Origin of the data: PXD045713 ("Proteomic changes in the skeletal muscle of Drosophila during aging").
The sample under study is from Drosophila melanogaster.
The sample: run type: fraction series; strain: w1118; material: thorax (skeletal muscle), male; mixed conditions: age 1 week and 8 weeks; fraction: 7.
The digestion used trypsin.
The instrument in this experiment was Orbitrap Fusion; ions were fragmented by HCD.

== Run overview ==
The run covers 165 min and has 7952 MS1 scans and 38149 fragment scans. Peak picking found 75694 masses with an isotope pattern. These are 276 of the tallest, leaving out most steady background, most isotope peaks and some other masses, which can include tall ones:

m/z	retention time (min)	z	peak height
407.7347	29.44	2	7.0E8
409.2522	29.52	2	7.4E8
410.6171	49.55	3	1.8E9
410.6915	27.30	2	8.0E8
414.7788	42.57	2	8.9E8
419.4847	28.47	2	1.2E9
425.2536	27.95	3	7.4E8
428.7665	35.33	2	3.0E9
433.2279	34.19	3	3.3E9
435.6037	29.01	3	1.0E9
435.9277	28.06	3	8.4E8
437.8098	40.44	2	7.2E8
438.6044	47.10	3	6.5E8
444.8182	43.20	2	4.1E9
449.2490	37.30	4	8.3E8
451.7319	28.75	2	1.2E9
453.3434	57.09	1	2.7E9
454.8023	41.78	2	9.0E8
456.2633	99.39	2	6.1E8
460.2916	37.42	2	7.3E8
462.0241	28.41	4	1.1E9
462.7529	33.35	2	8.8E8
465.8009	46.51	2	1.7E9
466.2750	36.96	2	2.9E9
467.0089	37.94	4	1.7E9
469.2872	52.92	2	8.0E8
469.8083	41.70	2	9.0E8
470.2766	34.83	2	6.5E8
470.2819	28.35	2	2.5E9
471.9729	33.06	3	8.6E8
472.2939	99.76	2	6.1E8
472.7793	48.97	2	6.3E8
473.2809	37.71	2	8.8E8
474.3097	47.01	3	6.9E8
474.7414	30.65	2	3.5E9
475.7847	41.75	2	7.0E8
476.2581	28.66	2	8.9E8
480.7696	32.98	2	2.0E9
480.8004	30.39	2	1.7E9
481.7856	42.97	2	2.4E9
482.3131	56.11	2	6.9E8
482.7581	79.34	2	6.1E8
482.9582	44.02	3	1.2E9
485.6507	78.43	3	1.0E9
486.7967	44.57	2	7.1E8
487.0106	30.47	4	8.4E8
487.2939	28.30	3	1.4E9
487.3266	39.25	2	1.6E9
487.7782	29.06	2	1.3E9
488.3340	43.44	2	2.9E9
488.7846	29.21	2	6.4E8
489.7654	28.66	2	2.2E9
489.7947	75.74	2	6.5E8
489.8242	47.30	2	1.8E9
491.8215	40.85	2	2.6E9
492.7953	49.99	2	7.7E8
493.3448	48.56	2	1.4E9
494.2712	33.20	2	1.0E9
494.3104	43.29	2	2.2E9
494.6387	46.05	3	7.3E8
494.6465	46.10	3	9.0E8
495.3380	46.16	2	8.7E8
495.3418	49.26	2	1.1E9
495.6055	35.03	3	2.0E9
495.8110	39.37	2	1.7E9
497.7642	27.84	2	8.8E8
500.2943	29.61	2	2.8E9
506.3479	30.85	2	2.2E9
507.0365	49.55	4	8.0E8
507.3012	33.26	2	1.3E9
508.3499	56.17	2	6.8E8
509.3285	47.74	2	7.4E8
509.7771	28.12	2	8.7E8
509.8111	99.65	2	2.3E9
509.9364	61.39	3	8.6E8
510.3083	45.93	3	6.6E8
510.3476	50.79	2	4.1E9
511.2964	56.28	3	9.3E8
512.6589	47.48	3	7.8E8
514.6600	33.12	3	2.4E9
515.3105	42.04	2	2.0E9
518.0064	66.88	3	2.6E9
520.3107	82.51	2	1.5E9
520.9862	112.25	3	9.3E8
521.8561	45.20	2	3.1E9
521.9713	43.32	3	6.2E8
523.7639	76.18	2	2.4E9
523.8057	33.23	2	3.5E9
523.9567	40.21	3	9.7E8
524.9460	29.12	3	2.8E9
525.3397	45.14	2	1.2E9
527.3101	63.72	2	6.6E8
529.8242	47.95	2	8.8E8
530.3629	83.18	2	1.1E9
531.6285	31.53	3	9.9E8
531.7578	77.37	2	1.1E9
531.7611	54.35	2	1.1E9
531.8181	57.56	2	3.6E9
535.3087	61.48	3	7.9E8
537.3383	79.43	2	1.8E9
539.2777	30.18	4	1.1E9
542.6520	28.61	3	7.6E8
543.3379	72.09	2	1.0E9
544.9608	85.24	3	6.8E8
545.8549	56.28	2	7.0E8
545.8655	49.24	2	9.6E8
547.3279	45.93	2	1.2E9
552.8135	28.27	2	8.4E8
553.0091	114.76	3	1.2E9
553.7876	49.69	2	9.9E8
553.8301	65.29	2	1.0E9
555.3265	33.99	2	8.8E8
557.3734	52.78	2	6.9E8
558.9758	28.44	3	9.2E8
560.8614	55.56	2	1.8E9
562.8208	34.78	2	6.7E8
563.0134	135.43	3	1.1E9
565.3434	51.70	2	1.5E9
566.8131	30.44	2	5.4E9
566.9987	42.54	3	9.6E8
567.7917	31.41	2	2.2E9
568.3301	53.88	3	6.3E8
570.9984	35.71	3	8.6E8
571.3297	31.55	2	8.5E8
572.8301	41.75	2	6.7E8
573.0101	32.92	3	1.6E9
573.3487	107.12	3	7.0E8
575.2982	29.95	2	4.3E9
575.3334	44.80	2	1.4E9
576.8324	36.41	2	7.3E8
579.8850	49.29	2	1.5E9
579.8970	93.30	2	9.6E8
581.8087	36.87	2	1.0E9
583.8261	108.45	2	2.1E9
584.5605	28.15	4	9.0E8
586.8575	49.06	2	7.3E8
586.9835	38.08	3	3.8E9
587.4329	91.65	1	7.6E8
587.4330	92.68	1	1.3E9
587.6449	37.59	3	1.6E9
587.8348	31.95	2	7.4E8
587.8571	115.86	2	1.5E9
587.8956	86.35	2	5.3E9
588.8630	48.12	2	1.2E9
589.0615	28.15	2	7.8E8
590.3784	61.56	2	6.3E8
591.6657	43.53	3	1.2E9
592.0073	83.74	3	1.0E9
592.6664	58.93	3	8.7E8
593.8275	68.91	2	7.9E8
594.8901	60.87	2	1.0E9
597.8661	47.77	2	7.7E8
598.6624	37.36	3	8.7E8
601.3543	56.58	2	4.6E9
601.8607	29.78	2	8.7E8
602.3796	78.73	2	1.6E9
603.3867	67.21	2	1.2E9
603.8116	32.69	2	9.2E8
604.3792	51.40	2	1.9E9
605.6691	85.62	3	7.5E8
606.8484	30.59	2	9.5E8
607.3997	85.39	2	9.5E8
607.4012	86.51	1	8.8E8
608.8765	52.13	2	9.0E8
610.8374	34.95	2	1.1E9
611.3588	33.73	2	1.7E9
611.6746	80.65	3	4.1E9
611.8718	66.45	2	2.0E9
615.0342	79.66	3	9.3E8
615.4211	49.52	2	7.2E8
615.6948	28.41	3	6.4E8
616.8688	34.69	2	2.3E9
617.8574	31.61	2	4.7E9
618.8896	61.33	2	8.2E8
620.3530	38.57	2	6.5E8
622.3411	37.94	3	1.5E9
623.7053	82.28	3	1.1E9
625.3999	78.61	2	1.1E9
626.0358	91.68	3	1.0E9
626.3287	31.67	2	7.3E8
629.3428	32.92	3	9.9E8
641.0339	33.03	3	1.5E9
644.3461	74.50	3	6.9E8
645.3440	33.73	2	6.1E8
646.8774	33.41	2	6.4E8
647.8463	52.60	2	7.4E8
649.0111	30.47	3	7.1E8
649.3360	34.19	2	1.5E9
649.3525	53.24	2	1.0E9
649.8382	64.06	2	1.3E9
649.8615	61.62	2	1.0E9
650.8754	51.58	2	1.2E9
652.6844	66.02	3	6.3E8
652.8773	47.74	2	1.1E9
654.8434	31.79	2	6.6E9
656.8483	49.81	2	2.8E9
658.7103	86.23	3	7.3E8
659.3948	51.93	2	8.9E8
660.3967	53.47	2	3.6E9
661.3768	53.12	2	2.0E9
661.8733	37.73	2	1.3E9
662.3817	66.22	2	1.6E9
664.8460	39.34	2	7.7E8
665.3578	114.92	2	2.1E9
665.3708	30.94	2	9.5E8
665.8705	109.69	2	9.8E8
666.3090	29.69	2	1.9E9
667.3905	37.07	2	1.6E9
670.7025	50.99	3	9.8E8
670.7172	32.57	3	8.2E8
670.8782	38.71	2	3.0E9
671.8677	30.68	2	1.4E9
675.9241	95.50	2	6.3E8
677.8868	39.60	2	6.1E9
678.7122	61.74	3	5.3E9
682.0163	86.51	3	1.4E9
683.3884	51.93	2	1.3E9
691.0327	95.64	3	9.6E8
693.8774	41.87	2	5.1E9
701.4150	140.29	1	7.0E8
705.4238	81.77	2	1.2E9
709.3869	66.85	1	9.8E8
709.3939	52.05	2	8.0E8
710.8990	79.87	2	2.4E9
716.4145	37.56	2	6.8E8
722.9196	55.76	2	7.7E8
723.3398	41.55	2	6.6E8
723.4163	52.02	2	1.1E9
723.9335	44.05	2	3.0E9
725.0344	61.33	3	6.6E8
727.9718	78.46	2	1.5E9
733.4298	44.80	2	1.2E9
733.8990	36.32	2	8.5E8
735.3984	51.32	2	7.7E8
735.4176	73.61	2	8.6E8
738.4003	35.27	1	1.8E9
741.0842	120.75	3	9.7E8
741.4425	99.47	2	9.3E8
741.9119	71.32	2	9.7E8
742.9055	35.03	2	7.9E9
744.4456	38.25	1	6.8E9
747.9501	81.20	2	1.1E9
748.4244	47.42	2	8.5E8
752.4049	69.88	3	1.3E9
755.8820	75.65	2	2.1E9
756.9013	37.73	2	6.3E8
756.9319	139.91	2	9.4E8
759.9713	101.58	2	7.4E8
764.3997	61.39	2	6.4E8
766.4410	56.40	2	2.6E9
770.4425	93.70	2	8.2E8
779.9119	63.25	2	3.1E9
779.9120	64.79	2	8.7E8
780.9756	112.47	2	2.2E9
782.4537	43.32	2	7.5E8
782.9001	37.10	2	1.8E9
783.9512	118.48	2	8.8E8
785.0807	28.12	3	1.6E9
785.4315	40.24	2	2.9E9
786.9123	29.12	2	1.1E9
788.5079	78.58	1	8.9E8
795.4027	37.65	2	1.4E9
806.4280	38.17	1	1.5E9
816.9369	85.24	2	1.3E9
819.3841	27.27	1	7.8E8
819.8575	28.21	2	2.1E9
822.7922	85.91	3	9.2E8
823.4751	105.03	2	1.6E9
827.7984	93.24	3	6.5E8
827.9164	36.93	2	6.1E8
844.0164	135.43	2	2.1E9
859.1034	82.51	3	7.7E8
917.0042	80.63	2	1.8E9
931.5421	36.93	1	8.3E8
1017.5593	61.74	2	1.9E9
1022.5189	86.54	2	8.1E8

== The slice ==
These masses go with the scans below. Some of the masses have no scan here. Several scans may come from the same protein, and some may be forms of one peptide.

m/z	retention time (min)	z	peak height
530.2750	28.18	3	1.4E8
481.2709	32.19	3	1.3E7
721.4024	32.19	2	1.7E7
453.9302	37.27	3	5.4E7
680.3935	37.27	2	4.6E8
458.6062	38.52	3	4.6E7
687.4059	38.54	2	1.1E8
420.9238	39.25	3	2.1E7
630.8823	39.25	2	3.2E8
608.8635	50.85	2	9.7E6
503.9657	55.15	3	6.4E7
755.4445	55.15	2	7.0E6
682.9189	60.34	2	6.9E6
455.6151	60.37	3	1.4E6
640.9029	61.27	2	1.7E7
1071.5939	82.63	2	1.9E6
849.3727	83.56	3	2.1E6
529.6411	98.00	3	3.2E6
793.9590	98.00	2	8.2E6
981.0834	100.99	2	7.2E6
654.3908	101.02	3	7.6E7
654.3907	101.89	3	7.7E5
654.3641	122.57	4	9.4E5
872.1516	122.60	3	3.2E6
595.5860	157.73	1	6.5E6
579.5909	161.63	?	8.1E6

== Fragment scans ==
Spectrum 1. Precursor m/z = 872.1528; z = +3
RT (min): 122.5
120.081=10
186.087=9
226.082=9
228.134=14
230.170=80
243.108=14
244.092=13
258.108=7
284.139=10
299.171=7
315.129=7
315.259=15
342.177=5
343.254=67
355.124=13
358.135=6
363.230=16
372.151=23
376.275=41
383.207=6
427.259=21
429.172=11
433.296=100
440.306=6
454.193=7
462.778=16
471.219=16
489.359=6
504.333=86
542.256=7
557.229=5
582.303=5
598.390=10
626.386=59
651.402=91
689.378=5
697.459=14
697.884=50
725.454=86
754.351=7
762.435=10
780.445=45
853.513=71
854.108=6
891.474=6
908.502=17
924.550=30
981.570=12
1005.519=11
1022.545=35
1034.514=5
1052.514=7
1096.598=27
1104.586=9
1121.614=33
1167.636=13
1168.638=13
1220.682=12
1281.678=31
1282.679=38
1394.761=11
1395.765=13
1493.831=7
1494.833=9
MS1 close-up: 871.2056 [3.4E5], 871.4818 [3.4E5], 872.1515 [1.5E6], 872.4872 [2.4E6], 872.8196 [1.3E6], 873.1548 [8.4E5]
Assignments: y1 +K[TMT6plex] = 376.275; y2 +G = 433.296; y3 +A = 504.333; y4 +F = 651.402; y5 +E = 780.445; y6 +Q = 908.502; y7 +N = 1022.545; y8 +V = 1121.614; y9 +V = 1220.682; b1 +[TMT6plex]-L = 343.254; b2 +P = 440.306; b3 +W = 626.386; b4 +V = 725.454; b5 +Q = 853.513; b6 +A = 924.550; b7 +G = 981.570; b8 +D = 1096.598; b9 +A = 1167.636; b10 +N = 1281.678; b11 +L = 1394.761; b12 +V = 1493.831; y5-H2O = 762.435; y6-NH3 = 891.474; y7-NH3 = 1005.519; y8-NH3 = 1104.586; a1 = 315.259; a3 = 598.390; a4 = 697.459; int(AN) = 186.087; int(VQ) = 228.134; int(NQ) = 243.108; int(AGD) = 244.092; int(QE) = 258.108; int(PW) = 284.139; int(VQA) = 299.171; int(AGDA) = 315.129; int(VNQ) = 342.177; int(GDAN) = 358.135; int(NQE) = 372.151; int(PWV) = 383.207; int(VNQE) = 471.219; int(PWVQA) = 582.303; imm. F = 120.081; cleaved tag = 230.170; b9 M+1 = 1168.638; b10 M+1 = 1282.679; b11 M+1 = 1395.765; b12 M+1 = 1494.833
Proposed sequence: [TMT6plex]-LPWVQAGDANLVVNQEFAGK[TMT6plex], secure, 99%
Protein: SET and MYND domain containing, class 4, member 3 (Smyd4-3, A1Z8L3)

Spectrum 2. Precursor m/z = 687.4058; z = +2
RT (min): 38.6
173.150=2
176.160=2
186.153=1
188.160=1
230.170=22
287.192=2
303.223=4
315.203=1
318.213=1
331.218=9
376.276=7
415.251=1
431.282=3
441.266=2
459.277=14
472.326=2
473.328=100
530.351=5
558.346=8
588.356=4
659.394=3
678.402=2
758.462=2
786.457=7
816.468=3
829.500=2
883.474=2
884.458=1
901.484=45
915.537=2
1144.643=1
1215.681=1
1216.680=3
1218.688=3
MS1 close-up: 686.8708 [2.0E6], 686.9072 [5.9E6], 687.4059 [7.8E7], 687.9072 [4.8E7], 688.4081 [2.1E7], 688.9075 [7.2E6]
Assignments: y1 +K[TMT6plex] = 376.276; y2 +P = 473.328; y3 +D = 588.356; y5 +EV = 816.468; y6 +V = 915.537; b1 +[TMT6plex]-T = 331.218; b2 +Q = 459.277; b3 +V = 558.346; b5 +EV = 786.457; b6 +D = 901.484; b2-H2O = 441.266; b6-H2O = 883.474; b6-NH3 = 884.458; a1 = 303.223; a2 = 431.282; a3 = 530.351; a5 = 758.462; parent-H2O 2+ = 678.402; cleaved tag = 230.170
Proposed sequence: [TMT6plex]-TQVEVDPK[TMT6plex], secure, 99%
Protein: LD15586p (l(2)k09913, Q7K274)

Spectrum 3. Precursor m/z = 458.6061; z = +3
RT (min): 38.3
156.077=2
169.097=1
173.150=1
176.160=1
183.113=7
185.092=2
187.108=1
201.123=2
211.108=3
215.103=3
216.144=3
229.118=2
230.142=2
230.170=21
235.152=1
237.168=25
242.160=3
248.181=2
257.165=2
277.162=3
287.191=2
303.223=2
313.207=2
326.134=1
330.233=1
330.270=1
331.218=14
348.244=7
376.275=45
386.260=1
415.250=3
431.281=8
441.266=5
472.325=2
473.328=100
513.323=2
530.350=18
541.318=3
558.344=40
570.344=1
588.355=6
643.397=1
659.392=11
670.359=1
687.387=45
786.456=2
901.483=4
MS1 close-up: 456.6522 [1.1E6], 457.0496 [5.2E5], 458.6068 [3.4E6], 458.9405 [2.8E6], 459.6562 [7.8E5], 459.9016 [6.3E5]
Same neutral mass as scan 2, in a different charge state and at about the same time. Shared peaks include scan 2's b1, b3, b5, b6, y1, y2 and y3.
Assignments: y1 +K[TMT6plex] = 376.275; y2 +P = 473.328; y2 2+ = 237.168; y3 +D = 588.355; b1 +[TMT6plex]-T = 331.218; b3 +QV = 558.344; b4 +E = 687.387; b5 +V = 786.456; b6 +D = 901.483; y3-H2O = 570.344; b2-H2O = 441.266; b3-NH3 = 541.318; b4-NH3 = 670.359; a1 = 303.223; a2 = 431.281; a3 = 530.350; a4 = 659.392; int(VD-CO) = 187.108; int(VE-CO) = 201.123; int(VE-H2O) = 211.108; int(VD) = 215.103; int(VE) = 229.118; cleaved tag = 230.170
Proposed sequence: [TMT6plex]-TQVEVDPK[TMT6plex], secure, 99%
Protein: LD15586p (l(2)k09913, Q7K274)

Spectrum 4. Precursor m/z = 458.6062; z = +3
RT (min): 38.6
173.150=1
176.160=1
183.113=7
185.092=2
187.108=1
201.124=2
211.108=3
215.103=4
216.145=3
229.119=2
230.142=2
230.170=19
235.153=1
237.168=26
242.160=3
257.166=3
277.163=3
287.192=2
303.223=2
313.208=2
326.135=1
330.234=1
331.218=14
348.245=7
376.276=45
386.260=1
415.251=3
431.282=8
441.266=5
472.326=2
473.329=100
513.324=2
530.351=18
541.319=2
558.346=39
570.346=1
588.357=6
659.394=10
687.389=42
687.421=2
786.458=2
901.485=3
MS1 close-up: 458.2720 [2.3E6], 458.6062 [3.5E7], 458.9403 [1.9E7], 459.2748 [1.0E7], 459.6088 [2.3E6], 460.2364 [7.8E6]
Same neutral mass as scan 2, in a different charge state and at about the same time. Recurring here: that scan's b1, b3, b5, b6, y1, y2 and y3.
Assignments: y1 +K[TMT6plex] = 376.276; y2 +P = 473.329; y2 2+ = 237.168; y3 +D = 588.357; y4 +V = 687.421; b1 +[TMT6plex]-T = 331.218; b3 +QV = 558.346; b4 +E = 687.389; b5 +V = 786.458; b6 +D = 901.485; y3-H2O = 570.346; b2-H2O = 441.266; b3-NH3 = 541.319; a1 = 303.223; a2 = 431.282; a3 = 530.351; a4 = 659.394; int(VD-CO) = 187.108; int(VE-CO) = 201.124; int(VE-H2O) = 211.108; int(VD) = 215.103; int(VE) = 229.119; cleaved tag = 230.170
Proposed sequence: [TMT6plex]-TQVEVDPK[TMT6plex], secure, 99%
Protein: LD15586p (l(2)k09913, Q7K274)

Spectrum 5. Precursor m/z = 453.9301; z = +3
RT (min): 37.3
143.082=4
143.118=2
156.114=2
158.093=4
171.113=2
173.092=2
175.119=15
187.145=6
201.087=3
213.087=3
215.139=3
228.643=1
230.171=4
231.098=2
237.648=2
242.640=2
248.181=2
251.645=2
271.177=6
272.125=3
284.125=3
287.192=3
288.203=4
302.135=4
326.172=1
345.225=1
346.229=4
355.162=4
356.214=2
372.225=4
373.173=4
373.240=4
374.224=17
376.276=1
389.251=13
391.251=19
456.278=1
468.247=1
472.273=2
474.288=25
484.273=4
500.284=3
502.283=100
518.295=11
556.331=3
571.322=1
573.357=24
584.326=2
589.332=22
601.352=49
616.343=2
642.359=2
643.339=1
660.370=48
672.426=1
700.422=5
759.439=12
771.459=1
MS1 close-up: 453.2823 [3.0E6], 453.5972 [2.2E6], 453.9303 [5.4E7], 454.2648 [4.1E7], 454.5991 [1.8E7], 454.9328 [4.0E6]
Assignments: y1 +R = 175.119; y2 +I = 288.203; y3 +T = 389.251; y4 +E = 518.295; y5 +A = 589.332; y6 +A = 660.370; y7 +V = 759.439; b1 +[TMT6plex]-G = 287.192; b2 +S = 374.224; b3 +Q = 502.283; b4 +V = 601.352; b5 +V = 700.422; b6 +A = 771.459; y1-NH3 = 158.093; y2-NH3 = 271.177; y3-NH3 = 372.225; y4-H2O = 500.284; y5-H2O = 571.322; y6-H2O = 642.359; y6-NH3 = 643.339; b2-H2O = 356.214; b3-H2O = 484.273; b4-NH3 = 584.326; a2 = 346.229; a3 = 474.288; a4 = 573.357; a5 = 672.426; int(AA) = 143.082; int(VA-CO) = 143.118; int(VA) = 171.113; int(AE-CO) = 173.092; int(TI-CO) = 187.145; int(AE) = 201.087; int(ET-H2O) = 213.087; int(TI) = 215.139; int(ET) = 231.098; int(AAE) = 272.125; int(AET-H2O) = 284.125; int(AET) = 302.135; int(AAET) = 373.173; cleaved tag = 230.171
Proposed sequence: [TMT6plex]-GSQVVAAETIR, secure, 99%
Protein: LD15586p (l(2)k09913, Q7K274)

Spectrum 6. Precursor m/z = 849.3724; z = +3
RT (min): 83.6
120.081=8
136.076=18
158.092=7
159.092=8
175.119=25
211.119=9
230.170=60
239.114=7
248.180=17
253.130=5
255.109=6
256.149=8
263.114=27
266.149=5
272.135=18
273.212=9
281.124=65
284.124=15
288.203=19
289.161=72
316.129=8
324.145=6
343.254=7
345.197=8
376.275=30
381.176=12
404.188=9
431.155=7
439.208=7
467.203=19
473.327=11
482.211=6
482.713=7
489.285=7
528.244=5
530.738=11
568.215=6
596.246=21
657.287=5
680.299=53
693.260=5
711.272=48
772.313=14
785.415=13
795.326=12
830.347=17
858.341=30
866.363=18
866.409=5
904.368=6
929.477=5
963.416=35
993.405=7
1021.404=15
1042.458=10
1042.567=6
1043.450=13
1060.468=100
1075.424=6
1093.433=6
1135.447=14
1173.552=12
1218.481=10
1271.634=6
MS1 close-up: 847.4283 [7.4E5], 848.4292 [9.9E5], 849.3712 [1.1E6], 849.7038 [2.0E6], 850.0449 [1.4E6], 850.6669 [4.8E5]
Assignments: y1 +R = 175.119; y2 +N = 289.161; y3 +D = 404.188; y5 +FE = 680.299; y6 +D = 795.326; y7 +A = 866.363; y8 +P = 963.416; y8 2+ = 482.211; y9 +P = 1060.468; y9 2+ = 530.738; y10 +L = 1173.552; b2 +[Acetyl]-TH = 281.124; b3 +W = 467.203; b4 +E = 596.246; b5 +D = 711.272; b6 +F = 858.341; b7 +Y = 1021.404; b8 +N = 1135.447; y1-NH3 = 158.092; y2-NH3 = 272.135; y9-H2O = 1042.458; y9-NH3 = 1043.450; b2-H2O = 263.114; b5-H2O = 693.260; b9-H2O = 1218.481; a2 = 253.130; a3 = 439.208; a6 = 830.347; a7 = 993.405; int(TH-CO) = 211.119; int(TH) = 239.114; int(PPA) = 266.149; int(PAD) = 284.124; int(WE) = 316.129; int(HW) = 324.145; int(PPAD) = 381.176; int(WED) = 431.155; int(PPADF) = 528.244; int(HWED) = 568.215; int(PPADFE) = 657.287; imm. F = 120.081; imm. Y = 136.076; imm. W = 159.092; y8 2+ M+1 = 482.713
Proposed sequence: [Acetyl]-THWEDFYNTHLPPADFEDNR, secure, 99%
Protein: Phosphopantothenoylcysteine synthetase, isoform C (Ppcs, E2QD26)

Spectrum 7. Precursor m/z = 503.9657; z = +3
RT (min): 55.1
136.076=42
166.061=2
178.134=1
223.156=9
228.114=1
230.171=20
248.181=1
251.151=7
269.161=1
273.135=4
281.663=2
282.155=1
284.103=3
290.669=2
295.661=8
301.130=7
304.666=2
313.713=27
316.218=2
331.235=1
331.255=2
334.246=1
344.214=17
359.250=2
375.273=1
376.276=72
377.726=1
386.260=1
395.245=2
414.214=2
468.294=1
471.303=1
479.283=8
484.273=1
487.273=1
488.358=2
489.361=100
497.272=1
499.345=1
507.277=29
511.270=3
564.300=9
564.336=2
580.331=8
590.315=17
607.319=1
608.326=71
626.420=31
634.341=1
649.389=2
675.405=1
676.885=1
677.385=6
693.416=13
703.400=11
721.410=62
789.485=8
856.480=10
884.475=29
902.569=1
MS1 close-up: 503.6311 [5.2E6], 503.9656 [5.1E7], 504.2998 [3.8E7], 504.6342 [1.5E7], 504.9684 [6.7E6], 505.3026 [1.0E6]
Assignments: y1 +K[TMT6plex] = 376.276; y2 +L = 489.361; y3 +H = 626.420; y3 2+ = 313.713; y4 +Y = 789.485; y4 2+ = 395.245; y5 +L = 902.569; b1 +[TMT6plex]-N = 344.214; b2 +Y = 507.277; b3 +T = 608.326; b4 +L = 721.410; b5 +Y = 884.475; b6 2+ +H = 511.270; y1-NH3 = 359.250; b3-H2O = 590.315; b4-H2O = 703.400; a1 = 316.218; a2 = 479.283; a3 = 580.331; a4 = 693.416; a5 = 856.480; int(HL-CO) = 223.156; int(HL) = 251.151; int(YH-CO) = 273.135; int(YH) = 301.130; int(LYH) = 414.214; imm. Y = 136.076; cleaved tag = 230.171
Proposed sequence: [TMT6plex]-NYTLYHLK[TMT6plex], secure, 99%
Protein: LD15586p (l(2)k09913, Q7K274)

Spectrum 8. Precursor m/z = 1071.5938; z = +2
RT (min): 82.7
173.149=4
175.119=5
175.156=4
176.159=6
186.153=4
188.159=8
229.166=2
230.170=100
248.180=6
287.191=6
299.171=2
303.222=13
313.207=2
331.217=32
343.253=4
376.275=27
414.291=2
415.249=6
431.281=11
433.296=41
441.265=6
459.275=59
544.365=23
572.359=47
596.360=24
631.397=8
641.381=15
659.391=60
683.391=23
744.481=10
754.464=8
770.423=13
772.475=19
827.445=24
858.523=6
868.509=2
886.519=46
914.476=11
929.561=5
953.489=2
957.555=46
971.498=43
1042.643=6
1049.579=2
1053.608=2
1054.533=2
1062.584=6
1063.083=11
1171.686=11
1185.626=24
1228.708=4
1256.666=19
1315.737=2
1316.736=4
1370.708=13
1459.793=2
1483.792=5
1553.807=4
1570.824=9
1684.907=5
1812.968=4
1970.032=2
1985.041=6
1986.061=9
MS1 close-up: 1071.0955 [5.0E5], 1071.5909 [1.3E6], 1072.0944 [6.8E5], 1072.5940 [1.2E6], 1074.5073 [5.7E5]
Assignments: y1 +K[TMT6plex] = 376.275; y2 +G = 433.296; y3 +Y = 596.360; y4 +S = 683.391; y5 +S = 770.423; y6 +G = 827.445; y7 +S = 914.476; y8 +G = 971.498; y10 +LT = 1185.626; y11 +A = 1256.666; y12 +N = 1370.708; y13 +L = 1483.792; y14 +S = 1570.824; b1 +[TMT6plex]-T = 331.217; b2 +Q = 459.275; b3 +L = 572.359; b4 +S = 659.391; b5 +L = 772.475; b6 +N = 886.519; b7 +A = 957.555; b9 +LT = 1171.686; b10 +G = 1228.708; b11 +S = 1315.737; b13 +GS = 1459.793; y8-H2O = 953.489; y9-H2O = 1054.533; y14-NH3 = 1553.807; b2-H2O = 441.265; b4-H2O = 641.381; b5-H2O = 754.464; b6-H2O = 868.509; b8-NH3 = 1053.608; a1 = 303.222; a2 = 431.281; a3 = 544.365; a4 = 631.397; a5 = 744.481; a6 = 858.523; a7 = 929.561; parent-H2O 2+ = 1062.584; parent-NH3 2+ = 1063.083; int(LNA) = 299.171; cleaved tag = 230.170
Proposed sequence: [TMT6plex]-TQLSLNALTGSGSSYGK[TMT6plex], secure, 99%
Protein: Dehydrogenase/reductase SDR family protein 7-like (CG7601, Q9Y140)

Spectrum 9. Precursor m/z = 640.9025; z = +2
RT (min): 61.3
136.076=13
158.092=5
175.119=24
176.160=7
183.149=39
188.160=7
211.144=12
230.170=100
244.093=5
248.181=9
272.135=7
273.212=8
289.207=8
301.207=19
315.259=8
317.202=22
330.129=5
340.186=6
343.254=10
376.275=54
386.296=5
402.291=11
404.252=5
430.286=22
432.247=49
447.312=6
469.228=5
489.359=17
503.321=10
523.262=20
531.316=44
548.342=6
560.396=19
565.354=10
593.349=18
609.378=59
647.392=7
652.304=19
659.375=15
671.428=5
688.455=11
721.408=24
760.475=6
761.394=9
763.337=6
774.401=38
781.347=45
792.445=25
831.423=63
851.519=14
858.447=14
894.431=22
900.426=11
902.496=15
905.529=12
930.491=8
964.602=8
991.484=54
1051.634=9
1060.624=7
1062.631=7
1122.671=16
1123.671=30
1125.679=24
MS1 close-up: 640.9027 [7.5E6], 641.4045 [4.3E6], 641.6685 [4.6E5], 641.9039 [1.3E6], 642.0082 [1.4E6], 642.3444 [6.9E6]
Assignments: y1 +K[TMT6plex] = 376.275; y2 +I = 489.359; y3 +A = 560.396; y4 +Q = 688.455; y5 +Y = 851.519; y6 +L = 964.602; b1 +[TMT6plex]-S = 317.202; b2 +L = 430.286; b3 +Y = 593.349; b4 +Q = 721.408; b5 +A = 792.445; b6 +I = 905.529; y4-NH3 = 671.428; a1 = 289.207; a2 = 402.291; a3 = 565.354; imm. Y = 136.076; cleaved tag = 230.170
Proposed sequence: [TMT6plex]-SLYQAIK[TMT6plex], secure, 99%
Protein: PH and SEC7 domain-containing protein (Efa6, E1JIT7)
Further peaks fit a co-eluting peptide: [TMT6plex]-AMVQDGVPIEEAYNR (3+), giving y1 = 175.119; b2 = 432.247; y4 = 523.262; b3 = 531.316; y5 = 652.304; b4 = 659.375; b5 = 774.401; y6 = 781.347; b6 = 831.423; y7 = 894.431; b7 = 930.491; y8 = 991.484

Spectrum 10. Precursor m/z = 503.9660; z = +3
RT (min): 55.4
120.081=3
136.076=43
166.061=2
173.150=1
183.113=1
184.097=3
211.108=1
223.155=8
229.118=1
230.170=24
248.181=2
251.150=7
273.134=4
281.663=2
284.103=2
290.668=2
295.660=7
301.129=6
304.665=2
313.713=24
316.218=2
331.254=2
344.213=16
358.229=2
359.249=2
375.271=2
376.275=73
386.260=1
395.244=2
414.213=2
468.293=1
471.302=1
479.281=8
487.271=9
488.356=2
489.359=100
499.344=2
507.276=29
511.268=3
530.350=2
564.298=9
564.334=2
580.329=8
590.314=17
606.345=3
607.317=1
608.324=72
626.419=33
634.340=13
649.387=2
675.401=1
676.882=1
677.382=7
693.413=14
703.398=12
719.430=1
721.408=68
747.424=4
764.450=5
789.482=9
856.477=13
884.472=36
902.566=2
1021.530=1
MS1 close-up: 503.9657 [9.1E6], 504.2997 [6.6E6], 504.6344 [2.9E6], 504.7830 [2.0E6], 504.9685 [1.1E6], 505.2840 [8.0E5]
Same precursor as scan 7 and at about the same time. Recurring here: scan 7's b6 2+, y1, y2, y3, y3 2+, y4, y4 2+ and y5.
Assignments: y1 +K[TMT6plex] = 376.275; y2 +L = 489.359; y3 +H = 626.419; y3 2+ = 313.713; y4 +Y = 789.482; y4 2+ = 395.244; y5 +L = 902.566; b1 +[TMT6plex]-N = 344.213; b2 +Y = 507.276; b3 +T = 608.324; b4 +L = 721.408; b5 +Y = 884.472; b6 +H = 1021.530; b6 2+ = 511.268; y1-NH3 = 359.249; b3-H2O = 590.314; b4-H2O = 703.398; a1 = 316.218; a2 = 479.281; a3 = 580.329; a4 = 693.413; a5 = 856.477; int(HL-CO) = 223.155; int(HL) = 251.150; int(YH-CO) = 273.134; int(YH) = 301.129; int(LYH) = 414.213; imm. Y = 136.076; cleaved tag = 230.170
Proposed sequence: [TMT6plex]-NYTLYHLK[TMT6plex], secure, 99%
Protein: LD15586p (l(2)k09913, Q7K274)

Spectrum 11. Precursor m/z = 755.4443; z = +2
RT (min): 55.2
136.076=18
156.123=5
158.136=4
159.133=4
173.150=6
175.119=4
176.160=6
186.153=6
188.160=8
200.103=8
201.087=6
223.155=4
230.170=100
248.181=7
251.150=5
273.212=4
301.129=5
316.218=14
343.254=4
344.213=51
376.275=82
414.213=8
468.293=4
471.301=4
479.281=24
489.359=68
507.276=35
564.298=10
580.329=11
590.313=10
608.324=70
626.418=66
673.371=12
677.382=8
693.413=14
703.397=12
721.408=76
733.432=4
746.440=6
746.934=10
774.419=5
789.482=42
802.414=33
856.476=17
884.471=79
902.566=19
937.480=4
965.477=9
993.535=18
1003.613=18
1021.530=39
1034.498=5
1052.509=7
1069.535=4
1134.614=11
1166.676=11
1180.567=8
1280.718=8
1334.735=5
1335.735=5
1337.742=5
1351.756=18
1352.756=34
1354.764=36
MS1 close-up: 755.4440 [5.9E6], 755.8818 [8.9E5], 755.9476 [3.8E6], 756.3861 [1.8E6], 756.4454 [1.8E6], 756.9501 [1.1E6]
The same neutral mass as scan 7, in a different charge state and at about the same time. Recurring here: that scan's b3, b4, b5, y1, y2, y3, y4 and y5.
Assignments: y1 +K[TMT6plex] = 376.275; y2 +L = 489.359; y3 +H = 626.418; y4 +Y = 789.482; y5 +L = 902.566; y6 +T = 1003.613; y7 +Y = 1166.676; b1 +[TMT6plex]-N = 344.213; b2 +Y = 507.276; b3 +T = 608.324; b4 +L = 721.408; b5 +Y = 884.471; b6 +H = 1021.530; b7 +L = 1134.614; b3-H2O = 590.313; b4-H2O = 703.397; a1 = 316.218; a2 = 479.281; a3 = 580.329; a4 = 693.413; a5 = 856.476; a6 = 993.535; parent-H2O 2+ = 746.440; parent-NH3 2+ = 746.934; int(HL-CO) = 223.155; int(HL) = 251.150; int(YH) = 301.129; int(LYH) = 414.213; imm. Y = 136.076; cleaved tag = 230.170
Proposed sequence: [TMT6plex]-NYTLYHLK[TMT6plex], secure, 99%
Protein: LD15586p (l(2)k09913, Q7K274)

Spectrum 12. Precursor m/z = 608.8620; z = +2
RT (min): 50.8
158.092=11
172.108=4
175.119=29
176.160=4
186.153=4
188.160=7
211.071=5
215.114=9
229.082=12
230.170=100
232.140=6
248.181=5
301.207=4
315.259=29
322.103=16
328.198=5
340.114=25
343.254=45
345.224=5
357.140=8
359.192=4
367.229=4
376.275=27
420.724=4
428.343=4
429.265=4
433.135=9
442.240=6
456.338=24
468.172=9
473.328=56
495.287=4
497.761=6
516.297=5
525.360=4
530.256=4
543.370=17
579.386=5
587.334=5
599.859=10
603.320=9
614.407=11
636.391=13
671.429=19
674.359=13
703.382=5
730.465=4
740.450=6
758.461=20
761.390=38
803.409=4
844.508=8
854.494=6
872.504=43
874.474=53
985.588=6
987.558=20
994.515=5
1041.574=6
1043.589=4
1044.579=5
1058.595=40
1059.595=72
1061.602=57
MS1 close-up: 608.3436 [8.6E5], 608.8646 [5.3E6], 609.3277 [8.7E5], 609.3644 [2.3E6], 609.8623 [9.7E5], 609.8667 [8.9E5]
Assignments: y1 +R = 175.119; y2 +G = 232.140; y3 +I = 345.224; y6 +GSN = 603.320; y7 +A = 674.359; y8 +S = 761.390; y9 +L = 874.474; b1 +[TMT6plex]-L = 343.254; b2 +L = 456.338; b3 +S = 543.370; b4 +A = 614.407; b5 +G = 671.429; b6 +S = 758.461; b7 +N = 872.504; b8 +I = 985.588; y1-NH3 = 158.092; y2-NH3 = 215.114; y3-NH3 = 328.198; y4-NH3 = 442.240; b3-H2O = 525.360; b6-H2O = 740.450; b7-H2O = 854.494; a1 = 315.259; a2 = 428.343; a6 = 730.465; a7 = 844.508; parent-H2O 2+ = 599.859; cleaved tag = 230.170
Proposed sequence: [TMT6plex]-LLSAGSNIGR, secure, 99%
Protein: Nuclear factor I, isoform B (NfI, Q86P06)

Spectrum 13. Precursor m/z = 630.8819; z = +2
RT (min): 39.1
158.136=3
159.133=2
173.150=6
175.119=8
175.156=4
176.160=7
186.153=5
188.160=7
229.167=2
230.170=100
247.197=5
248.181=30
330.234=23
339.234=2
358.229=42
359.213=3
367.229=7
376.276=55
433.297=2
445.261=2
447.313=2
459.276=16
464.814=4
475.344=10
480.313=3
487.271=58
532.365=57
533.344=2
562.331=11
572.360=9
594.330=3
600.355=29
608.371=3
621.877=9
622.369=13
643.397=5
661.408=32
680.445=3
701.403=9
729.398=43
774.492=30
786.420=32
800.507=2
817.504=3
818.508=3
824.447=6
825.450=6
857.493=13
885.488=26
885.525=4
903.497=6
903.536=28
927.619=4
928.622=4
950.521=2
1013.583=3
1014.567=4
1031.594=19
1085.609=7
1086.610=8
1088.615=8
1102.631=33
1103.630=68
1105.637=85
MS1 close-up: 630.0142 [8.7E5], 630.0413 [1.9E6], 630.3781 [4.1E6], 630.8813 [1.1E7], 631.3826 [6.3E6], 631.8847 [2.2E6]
Assignments: y1 +K[TMT6plex] = 376.276; y2 +V = 475.344; y3 +G = 532.365; y4 +E = 661.408; y5 +L = 774.492; y6 +E = 903.536; b1 +[TMT6plex]-Q = 358.229; b2 +E = 487.271; b3 +L = 600.355; b4 +E = 729.398; b5 +G = 786.420; b6 +V = 885.488; y4-H2O = 643.397; y6-H2O = 885.525; a1 = 330.234; a2 = 459.276; a3 = 572.360; a4 = 701.403; a6 = 857.493; parent-H2O 2+ = 621.877; parent-NH3 2+ = 622.369; cleaved tag = 230.170
Proposed sequence: [TMT6plex]-QELEGVK[TMT6plex], secure, 99%
Protein: Uncharacterized protein, isoform A (CG5134, E1JGK8)

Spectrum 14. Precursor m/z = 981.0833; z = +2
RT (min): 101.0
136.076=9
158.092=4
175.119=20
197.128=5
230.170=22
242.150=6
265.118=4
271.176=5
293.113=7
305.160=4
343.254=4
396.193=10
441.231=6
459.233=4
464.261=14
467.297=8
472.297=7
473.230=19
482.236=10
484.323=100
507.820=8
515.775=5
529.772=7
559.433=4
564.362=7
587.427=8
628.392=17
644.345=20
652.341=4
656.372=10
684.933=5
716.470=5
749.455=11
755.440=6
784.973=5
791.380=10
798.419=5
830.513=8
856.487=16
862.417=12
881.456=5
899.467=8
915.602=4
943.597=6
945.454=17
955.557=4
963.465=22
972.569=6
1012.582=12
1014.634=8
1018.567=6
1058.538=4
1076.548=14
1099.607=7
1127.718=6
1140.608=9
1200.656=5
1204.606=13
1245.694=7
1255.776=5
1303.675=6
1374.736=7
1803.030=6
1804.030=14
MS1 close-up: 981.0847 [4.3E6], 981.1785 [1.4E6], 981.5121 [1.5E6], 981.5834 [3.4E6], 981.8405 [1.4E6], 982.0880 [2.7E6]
Assignments: y1 +R = 175.119; y4 +AAF = 464.261; y9 = 1018.567; y11 +NI = 1245.694; y12 +E = 1374.736; b1 +[TMT6plex]-K[TMT6plex] = 587.427; b2 +E = 716.470; b3 +N = 830.513; b4 +I = 943.597; b5 +A = 1014.634; b6 +L = 1127.718; b6 2+ = 564.362; b7 +Q = 1255.776; b7 2+ = 628.392; b8 2+ +L = 684.933; b9 2+ +E = 749.455; b10 2+ +A = 784.973; y1-NH3 = 158.092; y2-NH3 = 305.160; a1 = 559.433; a4 = 915.602; parent-NH3 2+ = 972.569; cleaved tag = 230.170
Proposed sequence: [TMT6plex]-K[TMT6plex]ENIALQLEAAFR, secure, 99%
Protein: ATP synthase subunit b, mitochondrial (ATPsynB, Q94516)

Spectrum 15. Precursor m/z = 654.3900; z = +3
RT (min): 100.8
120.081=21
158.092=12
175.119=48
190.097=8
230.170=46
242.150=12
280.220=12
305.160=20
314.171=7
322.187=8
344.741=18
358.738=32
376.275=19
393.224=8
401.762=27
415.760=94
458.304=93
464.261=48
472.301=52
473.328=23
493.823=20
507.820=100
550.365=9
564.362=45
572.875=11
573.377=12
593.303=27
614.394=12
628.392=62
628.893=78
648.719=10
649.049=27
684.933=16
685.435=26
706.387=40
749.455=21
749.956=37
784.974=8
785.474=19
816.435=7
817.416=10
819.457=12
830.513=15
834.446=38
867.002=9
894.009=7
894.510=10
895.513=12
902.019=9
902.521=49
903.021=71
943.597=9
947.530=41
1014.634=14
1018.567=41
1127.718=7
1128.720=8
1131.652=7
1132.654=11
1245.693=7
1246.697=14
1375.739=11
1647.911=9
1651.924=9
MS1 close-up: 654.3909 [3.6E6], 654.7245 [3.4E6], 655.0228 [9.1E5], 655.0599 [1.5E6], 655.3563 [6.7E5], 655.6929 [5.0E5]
Same neutral mass as scan 14, in a different charge state and at about the same time. Shared peaks include scan 14's b7 2+, b8 2+, b9 2+, b10 2+, y1, y4, y9 and y11.
Assignments: y1 +R = 175.119; y2 +F = 322.187; y3 +A = 393.224; y4 +A = 464.261; y5 +E = 593.303; y6 +L = 706.387; y7 +Q = 834.446; y8 +L = 947.530; y9 +A = 1018.567; y10 +I = 1131.652; y11 +N = 1245.693; b2 2+ +[TMT6plex]-K[TMT6plex]E = 358.738; b3 +N = 830.513; b3 2+ = 415.760; b4 +I = 943.597; b4 2+ = 472.301; b5 +A = 1014.634; b5 2+ = 507.820; b6 +L = 1127.718; b6 2+ = 564.362; b7 2+ +Q = 628.392; b8 2+ +L = 684.933; b9 2+ +E = 749.455; b10 2+ +A = 784.974; y1-NH3 = 158.092; y2-NH3 = 305.160; y7-H2O = 816.435; y7-NH3 = 817.416; parent-NH3 3+ = 648.719; int(LQ) = 242.150; int(LEA) = 314.171; imm. F = 120.081; cleaved tag = 230.170; b7 2+ M+1 = 628.893; b8 2+ M+1 = 685.435; b9 2+ M+1 = 749.956; b6 M+1 = 1128.720
Proposed sequence: [TMT6plex]-K[TMT6plex]ENIALQLEAAFR, secure, 99%
Protein: ATP synthase subunit b, mitochondrial (ATPsynB, Q94516)

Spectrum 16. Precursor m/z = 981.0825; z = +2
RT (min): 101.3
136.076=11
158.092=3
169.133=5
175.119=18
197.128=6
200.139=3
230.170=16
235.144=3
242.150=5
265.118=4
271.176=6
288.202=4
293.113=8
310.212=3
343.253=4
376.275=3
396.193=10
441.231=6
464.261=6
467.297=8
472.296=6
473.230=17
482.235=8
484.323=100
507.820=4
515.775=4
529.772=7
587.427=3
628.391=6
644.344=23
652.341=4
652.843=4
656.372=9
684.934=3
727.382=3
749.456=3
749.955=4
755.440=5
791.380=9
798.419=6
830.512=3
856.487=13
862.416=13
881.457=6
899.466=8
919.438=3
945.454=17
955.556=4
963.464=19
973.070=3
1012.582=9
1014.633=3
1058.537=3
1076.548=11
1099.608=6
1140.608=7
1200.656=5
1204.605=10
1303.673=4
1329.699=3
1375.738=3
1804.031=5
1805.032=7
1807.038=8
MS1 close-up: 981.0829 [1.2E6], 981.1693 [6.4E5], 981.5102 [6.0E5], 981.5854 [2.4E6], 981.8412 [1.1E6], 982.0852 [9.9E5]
The same precursor as scan 14 and at about the same time. Recurring here: that scan's b1, b3, b5, b7 2+, b8 2+, b9 2+, y1 and y4.
Assignments: y1 +R = 175.119; y4 +AAF = 464.261; b1 +[TMT6plex]-K[TMT6plex] = 587.427; b3 +EN = 830.512; b5 +IA = 1014.633; b7 2+ +LQ = 628.391; b8 2+ +L = 684.934; b9 2+ +E = 749.456; y1-NH3 = 158.092; cleaved tag = 230.170; b9 2+ M+1 = 749.955
Proposed sequence: [TMT6plex]-K[TMT6plex]ENIALQLEAAFR, probable, 90%
Protein: ATP synthase subunit b, mitochondrial (ATPsynB, Q94516)

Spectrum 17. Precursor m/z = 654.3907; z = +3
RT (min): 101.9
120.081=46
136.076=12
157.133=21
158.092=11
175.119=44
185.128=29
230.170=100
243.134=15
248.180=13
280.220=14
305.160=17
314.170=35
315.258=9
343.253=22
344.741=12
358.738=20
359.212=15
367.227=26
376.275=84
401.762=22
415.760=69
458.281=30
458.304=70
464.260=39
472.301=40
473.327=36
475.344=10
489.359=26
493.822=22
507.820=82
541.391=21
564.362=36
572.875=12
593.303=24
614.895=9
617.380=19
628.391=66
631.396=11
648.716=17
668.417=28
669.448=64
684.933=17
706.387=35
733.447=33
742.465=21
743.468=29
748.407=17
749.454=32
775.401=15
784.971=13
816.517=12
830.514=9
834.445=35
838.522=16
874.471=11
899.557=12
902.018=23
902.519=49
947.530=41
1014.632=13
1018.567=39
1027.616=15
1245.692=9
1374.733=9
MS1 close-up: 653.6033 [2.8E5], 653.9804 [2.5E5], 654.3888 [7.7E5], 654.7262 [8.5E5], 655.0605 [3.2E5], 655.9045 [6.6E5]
The same neutral mass as scan 16, at another charge. The peaks in common include scan 16's b3, b5, b7 2+, b8 2+, b9 2+, y1 and y4.
Assignments: y1 +R = 175.119; y4 +AAF = 464.260; y5 +E = 593.303; y6 +L = 706.387; y7 +Q = 834.445; y8 +L = 947.530; y9 +A = 1018.567; y11 +NI = 1245.692; y12 +E = 1374.733; b2 2+ +[TMT6plex]-K[TMT6plex]E = 358.738; b3 +N = 830.514; b3 2+ = 415.760; b4 2+ +I = 472.301; b5 +A = 1014.632; b5 2+ = 507.820; b6 2+ +L = 564.362; b7 2+ +Q = 628.391; b8 2+ +L = 684.933; b9 2+ +E = 749.454; b10 2+ +A = 784.971; y1-NH3 = 158.092; y2-NH3 = 305.160; parent-NH3 3+ = 648.716; int(IA-CO) = 157.133; int(IA) = 185.128; int(LE) = 243.134; int(LEA) = 314.170; imm. F = 120.081; cleaved tag = 230.170
Proposed sequence: [TMT6plex]-K[TMT6plex]ENIALQLEAAFR, secure, 99%
Protein: ATP synthase subunit b, mitochondrial (ATPsynB, Q94516)

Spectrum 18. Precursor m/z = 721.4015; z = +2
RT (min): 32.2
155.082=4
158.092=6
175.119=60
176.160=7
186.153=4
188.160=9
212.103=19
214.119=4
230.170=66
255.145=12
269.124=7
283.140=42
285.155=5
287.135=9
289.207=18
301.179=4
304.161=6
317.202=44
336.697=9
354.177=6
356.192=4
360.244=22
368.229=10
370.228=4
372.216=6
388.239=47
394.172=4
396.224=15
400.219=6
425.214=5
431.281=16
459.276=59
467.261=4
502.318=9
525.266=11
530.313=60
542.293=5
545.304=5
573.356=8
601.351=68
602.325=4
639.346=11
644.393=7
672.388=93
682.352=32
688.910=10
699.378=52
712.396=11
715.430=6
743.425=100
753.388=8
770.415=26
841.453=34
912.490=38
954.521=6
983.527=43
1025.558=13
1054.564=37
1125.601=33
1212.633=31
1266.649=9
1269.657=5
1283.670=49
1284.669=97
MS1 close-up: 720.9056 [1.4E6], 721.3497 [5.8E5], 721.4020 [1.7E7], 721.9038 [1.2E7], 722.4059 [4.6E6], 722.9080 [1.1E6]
Assignments: y1 +R = 175.119; y2 +E = 304.161; y5 +GAI = 545.304; y6 +G = 602.325; y7 +P = 699.378; y8 +A = 770.415; y9 +A = 841.453; y10 +A = 912.490; y11 +A = 983.527; y12 +A = 1054.564; y13 +A = 1125.601; b1 +[TMT6plex]-S = 317.202; b2 +A = 388.239; b3 +A = 459.276; b4 +A = 530.313; b5 +A = 601.351; b6 +A = 672.388; b7 +A = 743.425; b10 +PGG = 954.521; b11 +A = 1025.558; y1-NH3 = 158.092; y2-NH3 = 287.135; y3-NH3 = 400.219; y7-NH3 = 682.352; y8-NH3 = 753.388; b2-H2O = 370.228; a1 = 289.207; a2 = 360.244; a3 = 431.281; a4 = 502.318; a5 = 573.356; a6 = 644.393; a7 = 715.430; parent-H2O 2+ = 712.396; int(PG) = 155.082; int(PGG) = 212.103; int(AAA) = 214.119; int(APGG) = 283.140; int(AAAA) = 285.155; int(PGGAI) = 396.224; int(PGGAIE) = 525.266; cleaved tag = 230.170
Proposed sequence: [TMT6plex]-SAAAAAAPGGAIER, secure, 99%
Protein: ATP synthase subunit b, mitochondrial (ATPsynB, Q94516)

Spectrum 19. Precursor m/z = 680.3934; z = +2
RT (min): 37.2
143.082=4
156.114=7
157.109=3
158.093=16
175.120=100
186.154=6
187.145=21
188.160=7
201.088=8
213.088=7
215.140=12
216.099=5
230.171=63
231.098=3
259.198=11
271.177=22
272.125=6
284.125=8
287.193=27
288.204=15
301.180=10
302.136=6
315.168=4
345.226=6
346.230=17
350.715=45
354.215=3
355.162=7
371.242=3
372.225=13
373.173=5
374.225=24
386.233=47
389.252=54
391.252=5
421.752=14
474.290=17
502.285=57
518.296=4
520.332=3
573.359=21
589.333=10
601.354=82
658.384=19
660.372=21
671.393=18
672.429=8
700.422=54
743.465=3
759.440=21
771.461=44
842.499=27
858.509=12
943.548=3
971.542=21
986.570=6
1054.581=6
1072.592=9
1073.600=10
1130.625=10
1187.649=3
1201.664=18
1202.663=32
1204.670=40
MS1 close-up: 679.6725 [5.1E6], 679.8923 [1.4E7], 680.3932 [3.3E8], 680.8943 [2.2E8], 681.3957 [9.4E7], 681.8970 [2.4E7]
Same neutral mass as scan 5, in a different charge state and at about the same time. Recurring here: that scan's b6, y1, y2, y3, y4, y5, y6 and y7.
Assignments: y1 +R = 175.120; y2 +I = 288.204; y3 +T = 389.252; y4 +E = 518.296; y5 +A = 589.333; y6 +A = 660.372; y7 +V = 759.440; y8 +V = 858.509; y9 +Q = 986.570; y10 +S = 1073.600; b1 +[TMT6plex]-G = 287.193; b2 +S = 374.225; b3 +Q = 502.285; b4 +V = 601.354; b5 +V = 700.422; b6 +A = 771.461; b7 +A = 842.499; b8 +E = 971.542; b9 +T = 1072.592; y1-H2O = 157.109; y1-NH3 = 158.093; y2-NH3 = 271.177; y3-H2O = 371.242; y3-NH3 = 372.225; b9-H2O = 1054.581; a1 = 259.198; a2 = 346.230; a3 = 474.290; a4 = 573.359; a5 = 672.429; a6 = 743.465; a8 = 943.548; parent-H2O 2+ = 671.393; int(AA) = 143.082; int(TI-CO) = 187.145; int(AE) = 201.088; int(ET-H2O) = 213.088; int(TI) = 215.140; int(SQ) = 216.099; int(ET) = 231.098; int(AAE) = 272.125; int(AET-H2O) = 284.125; int(AET) = 302.136; int(SQV) = 315.168; int(AAET) = 373.173; cleaved tag = 230.171
Proposed sequence: [TMT6plex]-GSQVVAAETIR, secure, 99%
Protein: LD15586p (l(2)k09913, Q7K274)

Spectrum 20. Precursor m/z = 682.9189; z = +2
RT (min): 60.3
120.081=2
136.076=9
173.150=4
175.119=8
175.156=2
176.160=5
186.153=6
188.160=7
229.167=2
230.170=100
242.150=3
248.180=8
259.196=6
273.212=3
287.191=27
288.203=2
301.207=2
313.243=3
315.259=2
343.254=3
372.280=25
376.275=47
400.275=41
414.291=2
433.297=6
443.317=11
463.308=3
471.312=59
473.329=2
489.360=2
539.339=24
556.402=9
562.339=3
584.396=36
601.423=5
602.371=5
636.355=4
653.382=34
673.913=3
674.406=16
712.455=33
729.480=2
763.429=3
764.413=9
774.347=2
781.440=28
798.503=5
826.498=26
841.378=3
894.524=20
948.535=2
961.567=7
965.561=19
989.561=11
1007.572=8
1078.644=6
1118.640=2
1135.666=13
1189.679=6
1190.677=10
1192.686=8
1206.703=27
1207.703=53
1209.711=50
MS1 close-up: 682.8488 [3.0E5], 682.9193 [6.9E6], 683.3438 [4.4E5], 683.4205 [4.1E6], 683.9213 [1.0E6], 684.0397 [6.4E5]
Assignments: y1 +K[TMT6plex] = 376.275; y2 +Y = 539.339; y3 +N = 653.382; y4 +Q = 781.440; y5 +L = 894.524; y6 +A = 965.561; y7 +L = 1078.644; b1 +[TMT6plex]-G = 287.191; b2 +L = 400.275; b3 +A = 471.312; b4 +L = 584.396; b5 +Q = 712.455; b6 +N = 826.498; b7 +Y = 989.561; y3-NH3 = 636.355; y4-H2O = 763.429; y4-NH3 = 764.413; y6-NH3 = 948.535; a1 = 259.196; a2 = 372.280; a3 = 443.317; a4 = 556.402; a6 = 798.503; a7 = 961.567; parent-H2O 2+ = 673.913; parent-NH3 2+ = 674.406; int(LQ) = 242.150; imm. Y = 136.076; cleaved tag = 230.170
Proposed sequence: [TMT6plex]-GLALQNYK[TMT6plex], secure, 99%
Protein: PH and SEC7 domain-containing protein (Efa6, E1JIT7)

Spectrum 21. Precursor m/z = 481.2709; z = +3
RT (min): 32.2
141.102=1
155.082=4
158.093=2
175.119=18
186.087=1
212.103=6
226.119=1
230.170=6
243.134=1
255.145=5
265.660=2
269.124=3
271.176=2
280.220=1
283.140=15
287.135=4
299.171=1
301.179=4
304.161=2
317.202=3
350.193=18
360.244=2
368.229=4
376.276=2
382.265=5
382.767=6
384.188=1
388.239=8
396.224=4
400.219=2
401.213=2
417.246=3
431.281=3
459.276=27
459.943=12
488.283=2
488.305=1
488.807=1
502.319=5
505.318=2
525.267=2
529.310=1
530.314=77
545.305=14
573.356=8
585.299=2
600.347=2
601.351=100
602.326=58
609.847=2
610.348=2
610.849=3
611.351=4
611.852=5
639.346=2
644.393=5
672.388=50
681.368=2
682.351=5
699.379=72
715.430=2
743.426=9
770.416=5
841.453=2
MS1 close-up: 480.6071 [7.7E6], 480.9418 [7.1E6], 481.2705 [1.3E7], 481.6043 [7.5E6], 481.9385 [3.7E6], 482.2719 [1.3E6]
The same neutral mass as scan 18, at another charge and at about the same time. Shared peaks include that scan's b7, y1, y2, y5, y6, y7, y8 and y9.
Assignments: y1 +R = 175.119; y2 +E = 304.161; y3 +I = 417.246; y4 +A = 488.283; y5 +G = 545.305; y6 +G = 602.326; y7 +P = 699.379; y7 2+ = 350.193; y8 +A = 770.416; y9 +A = 841.453; b1 +[TMT6plex]-S = 317.202; b2 +A = 388.239; b3 +A = 459.276; b4 +A = 530.314; b5 +A = 601.351; b6 +A = 672.388; b7 +A = 743.426; y1-NH3 = 158.093; y2-NH3 = 287.135; y3-NH3 = 400.219; y6-NH3 = 585.299; y7-H2O = 681.368; y7-NH3 = 682.351; a2 = 360.244; a3 = 431.281; a4 = 502.319; a5 = 573.356; a6 = 644.393; a7 = 715.430; int(PG) = 155.082; int(GGA) = 186.087; int(PGG) = 212.103; int(APG) = 226.119; int(IE) = 243.134; int(APGG) = 283.140; int(GGAI) = 299.171; int(PGGAI) = 396.224; int(PGGAIE) = 525.267; cleaved tag = 230.170
Proposed sequence: [TMT6plex]-SAAAAAAPGGAIER, secure, 99%
Protein: ATP synthase subunit b, mitochondrial (ATPsynB, Q94516)

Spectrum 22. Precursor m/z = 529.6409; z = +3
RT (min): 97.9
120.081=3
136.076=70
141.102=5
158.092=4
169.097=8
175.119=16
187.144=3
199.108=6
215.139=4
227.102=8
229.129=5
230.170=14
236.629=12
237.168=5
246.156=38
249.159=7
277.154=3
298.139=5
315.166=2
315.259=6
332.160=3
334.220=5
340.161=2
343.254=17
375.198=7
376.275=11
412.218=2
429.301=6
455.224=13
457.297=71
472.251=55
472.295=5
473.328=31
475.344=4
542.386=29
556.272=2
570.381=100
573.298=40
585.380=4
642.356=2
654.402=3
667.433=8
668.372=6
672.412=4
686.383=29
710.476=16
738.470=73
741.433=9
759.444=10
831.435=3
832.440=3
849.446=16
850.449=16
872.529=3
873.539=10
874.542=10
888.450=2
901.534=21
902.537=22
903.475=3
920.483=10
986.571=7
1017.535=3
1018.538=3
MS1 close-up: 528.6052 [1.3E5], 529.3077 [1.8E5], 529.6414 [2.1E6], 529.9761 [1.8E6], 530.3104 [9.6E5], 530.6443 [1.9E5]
Assignments: y1 +R = 175.119; y2 +A = 246.156; y3 +E = 375.198; y4 +P = 472.251; y4 2+ = 236.629; y5 +T = 573.298; y6 +L = 686.383; y7 +Y = 849.446; y8 +A = 920.483; y9 +P = 1017.535; b1 +[TMT6plex]-L = 343.254; b2 +N = 457.297; b3 +L = 570.381; b4 +P = 667.433; b5 +A = 738.470; b6 +Y = 901.534; y1-NH3 = 158.092; y2-NH3 = 229.129; y4-NH3 = 455.224; y5-NH3 = 556.272; y6-H2O = 668.372; y7-H2O = 831.435; a1 = 315.259; a2 = 429.301; a3 = 542.386; a5 = 710.476; a6 = 873.539; int(PA-CO) = 141.102; int(PA) = 169.097; int(LT-CO) = 187.144; int(TP) = 199.108; int(LT) = 215.139; int(PE) = 227.102; int(YL-CO) = 249.159; int(YL) = 277.154; int(PEA) = 298.139; int(PAY) = 332.160; imm. Y = 136.076; cleaved tag = 230.170; y7 M+1 = 850.449; a6 M+1 = 874.542; b6 M+1 = 902.537
Proposed sequence: [TMT6plex]-LNLPAYLTPEAR, secure, 99%
Protein: Ribosomal protein S6 kinase (S6k, P91656)

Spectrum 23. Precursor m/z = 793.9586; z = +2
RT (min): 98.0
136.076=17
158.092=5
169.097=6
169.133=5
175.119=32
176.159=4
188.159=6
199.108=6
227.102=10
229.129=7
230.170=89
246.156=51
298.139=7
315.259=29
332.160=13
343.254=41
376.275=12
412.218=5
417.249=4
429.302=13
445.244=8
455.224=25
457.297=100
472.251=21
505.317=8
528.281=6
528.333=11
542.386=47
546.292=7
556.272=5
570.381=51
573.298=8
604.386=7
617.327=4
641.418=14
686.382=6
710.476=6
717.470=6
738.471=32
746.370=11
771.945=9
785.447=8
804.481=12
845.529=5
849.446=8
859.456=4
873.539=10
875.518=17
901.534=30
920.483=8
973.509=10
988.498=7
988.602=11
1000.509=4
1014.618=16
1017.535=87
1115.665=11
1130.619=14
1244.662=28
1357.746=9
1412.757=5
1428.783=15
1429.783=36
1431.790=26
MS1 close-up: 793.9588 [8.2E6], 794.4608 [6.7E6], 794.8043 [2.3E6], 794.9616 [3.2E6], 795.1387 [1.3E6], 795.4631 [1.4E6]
Same neutral mass as scan 22, at another charge and at about the same time. Shared peaks include scan 22's y1, y2, y4, y5, y6, y7, y8 and y9.
Assignments: y1 +R = 175.119; y2 +A = 246.156; y4 +PE = 472.251; y5 +T = 573.298; y6 +L = 686.382; y7 +Y = 849.446; y8 +A = 920.483; y9 +P = 1017.535; y10 +L = 1130.619; y11 +N = 1244.662; b1 +[TMT6plex]-L = 343.254; b2 +N = 457.297; b3 +L = 570.381; b5 +PA = 738.471; b6 +Y = 901.534; b7 +L = 1014.618; b8 +T = 1115.665; y1-NH3 = 158.092; y2-NH3 = 229.129; y4-NH3 = 455.224; y5-NH3 = 556.272; y9-NH3 = 1000.509; a1 = 315.259; a2 = 429.302; a3 = 542.386; a5 = 710.476; a6 = 873.539; parent-NH3 2+ = 785.447; int(PA) = 169.097; int(TP) = 199.108; int(PE) = 227.102; int(PEA) = 298.139; int(PAY) = 332.160; int(LPAY) = 445.244; int(PAYLT) = 546.292; imm. Y = 136.076; cleaved tag = 230.170
Proposed sequence: [TMT6plex]-LNLPAYLTPEAR, secure, 99%
Protein: Ribosomal protein S6 kinase (S6k, P91656)
Further peaks fit a co-eluting peptide: [TMT6plex]-VAQIYALPGSHGIQLVEK[TMT6plex] (3+), giving y1 = 376.275; y2 = 505.317; b3 = 528.333; y3 = 604.386; b4 = 641.418; y4 = 717.470; b5 = 804.481; y5 = 845.529; b6 = 875.518; b7 = 988.602

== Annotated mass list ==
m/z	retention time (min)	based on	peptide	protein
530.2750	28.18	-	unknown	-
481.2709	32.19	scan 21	[TMT6plex]-SAAAAAAPGGAIER	ATPsynB
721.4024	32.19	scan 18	[TMT6plex]-SAAAAAAPGGAIER	ATPsynB
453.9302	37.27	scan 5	[TMT6plex]-GSQVVAAETIR	LD15586p (Q7K274)
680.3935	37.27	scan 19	[TMT6plex]-GSQVVAAETIR	LD15586p (Q7K274)
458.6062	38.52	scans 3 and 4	[TMT6plex]-TQVEVDPK[TMT6plex]	LD15586p (Q7K274)
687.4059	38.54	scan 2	[TMT6plex]-TQVEVDPK[TMT6plex]	LD15586p (Q7K274)
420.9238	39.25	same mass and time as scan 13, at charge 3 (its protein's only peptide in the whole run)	[TMT6plex]-QELEGVK[TMT6plex]	Uncharacterized protein, isoform A (E1JGK8) (rests on one peptide)
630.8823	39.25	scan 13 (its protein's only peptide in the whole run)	[TMT6plex]-QELEGVK[TMT6plex]	Uncharacterized protein, isoform A (E1JGK8) (rests on one peptide)
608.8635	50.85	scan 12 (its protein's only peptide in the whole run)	[TMT6plex]-LLSAGSNIGR	NfI (rests on one peptide)
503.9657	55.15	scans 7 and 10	[TMT6plex]-NYTLYHLK[TMT6plex]	LD15586p (Q7K274)
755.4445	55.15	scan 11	[TMT6plex]-NYTLYHLK[TMT6plex]	LD15586p (Q7K274)
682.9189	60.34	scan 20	[TMT6plex]-GLALQNYK[TMT6plex]	Efa6
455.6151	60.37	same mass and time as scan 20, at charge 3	[TMT6plex]-GLALQNYK[TMT6plex]	Efa6
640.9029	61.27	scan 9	[TMT6plex]-SLYQAIK[TMT6plex]	Efa6
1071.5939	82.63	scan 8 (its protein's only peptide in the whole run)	[TMT6plex]-TQLSLNALTGSGSSYGK[TMT6plex]	CG7601 (rests on one peptide)
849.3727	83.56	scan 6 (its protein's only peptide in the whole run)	[Acetyl]-THWEDFYNTHLPPADFEDNR	Ppcs (rests on one peptide)
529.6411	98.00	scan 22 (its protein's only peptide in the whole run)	[TMT6plex]-LNLPAYLTPEAR	S6k (rests on one peptide)
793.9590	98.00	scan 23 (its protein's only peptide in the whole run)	[TMT6plex]-LNLPAYLTPEAR	S6k (rests on one peptide)
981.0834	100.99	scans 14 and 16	[TMT6plex]-K[TMT6plex]ENIALQLEAAFR	ATPsynB
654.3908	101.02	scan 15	[TMT6plex]-K[TMT6plex]ENIALQLEAAFR	ATPsynB
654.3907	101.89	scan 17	[TMT6plex]-K[TMT6plex]ENIALQLEAAFR	ATPsynB
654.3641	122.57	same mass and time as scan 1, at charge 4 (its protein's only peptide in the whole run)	[TMT6plex]-LPWVQAGDANLVVNQEFAGK[TMT6plex]	Smyd4-3 (rests on one peptide)
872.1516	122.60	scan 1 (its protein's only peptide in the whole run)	[TMT6plex]-LPWVQAGDANLVVNQEFAGK[TMT6plex]	Smyd4-3 (rests on one peptide)
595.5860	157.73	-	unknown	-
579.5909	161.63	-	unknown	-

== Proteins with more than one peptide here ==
- Scans 2, 3, 4, 5, 7, 10, 11 and 19: 3 peptides of LD15586p (l(2)k09913, Q7K274). These scans cover residues 128-135, 191-201 and 280-287 of its 389 residues.
- Scans 9 and 20: 2 peptides of PH and SEC7 domain-containing protein (Efa6, E1JIT7). These scans cover residues 1283-1289 and 1506-1513 of its 1601 residues.
- Scans 14, 15, 16, 17, 18 and 21: 2 peptides of ATP synthase subunit b, mitochondrial (ATPsynB, Q94516). These scans cover residues 21-34 and 161-173 of its 243 residues.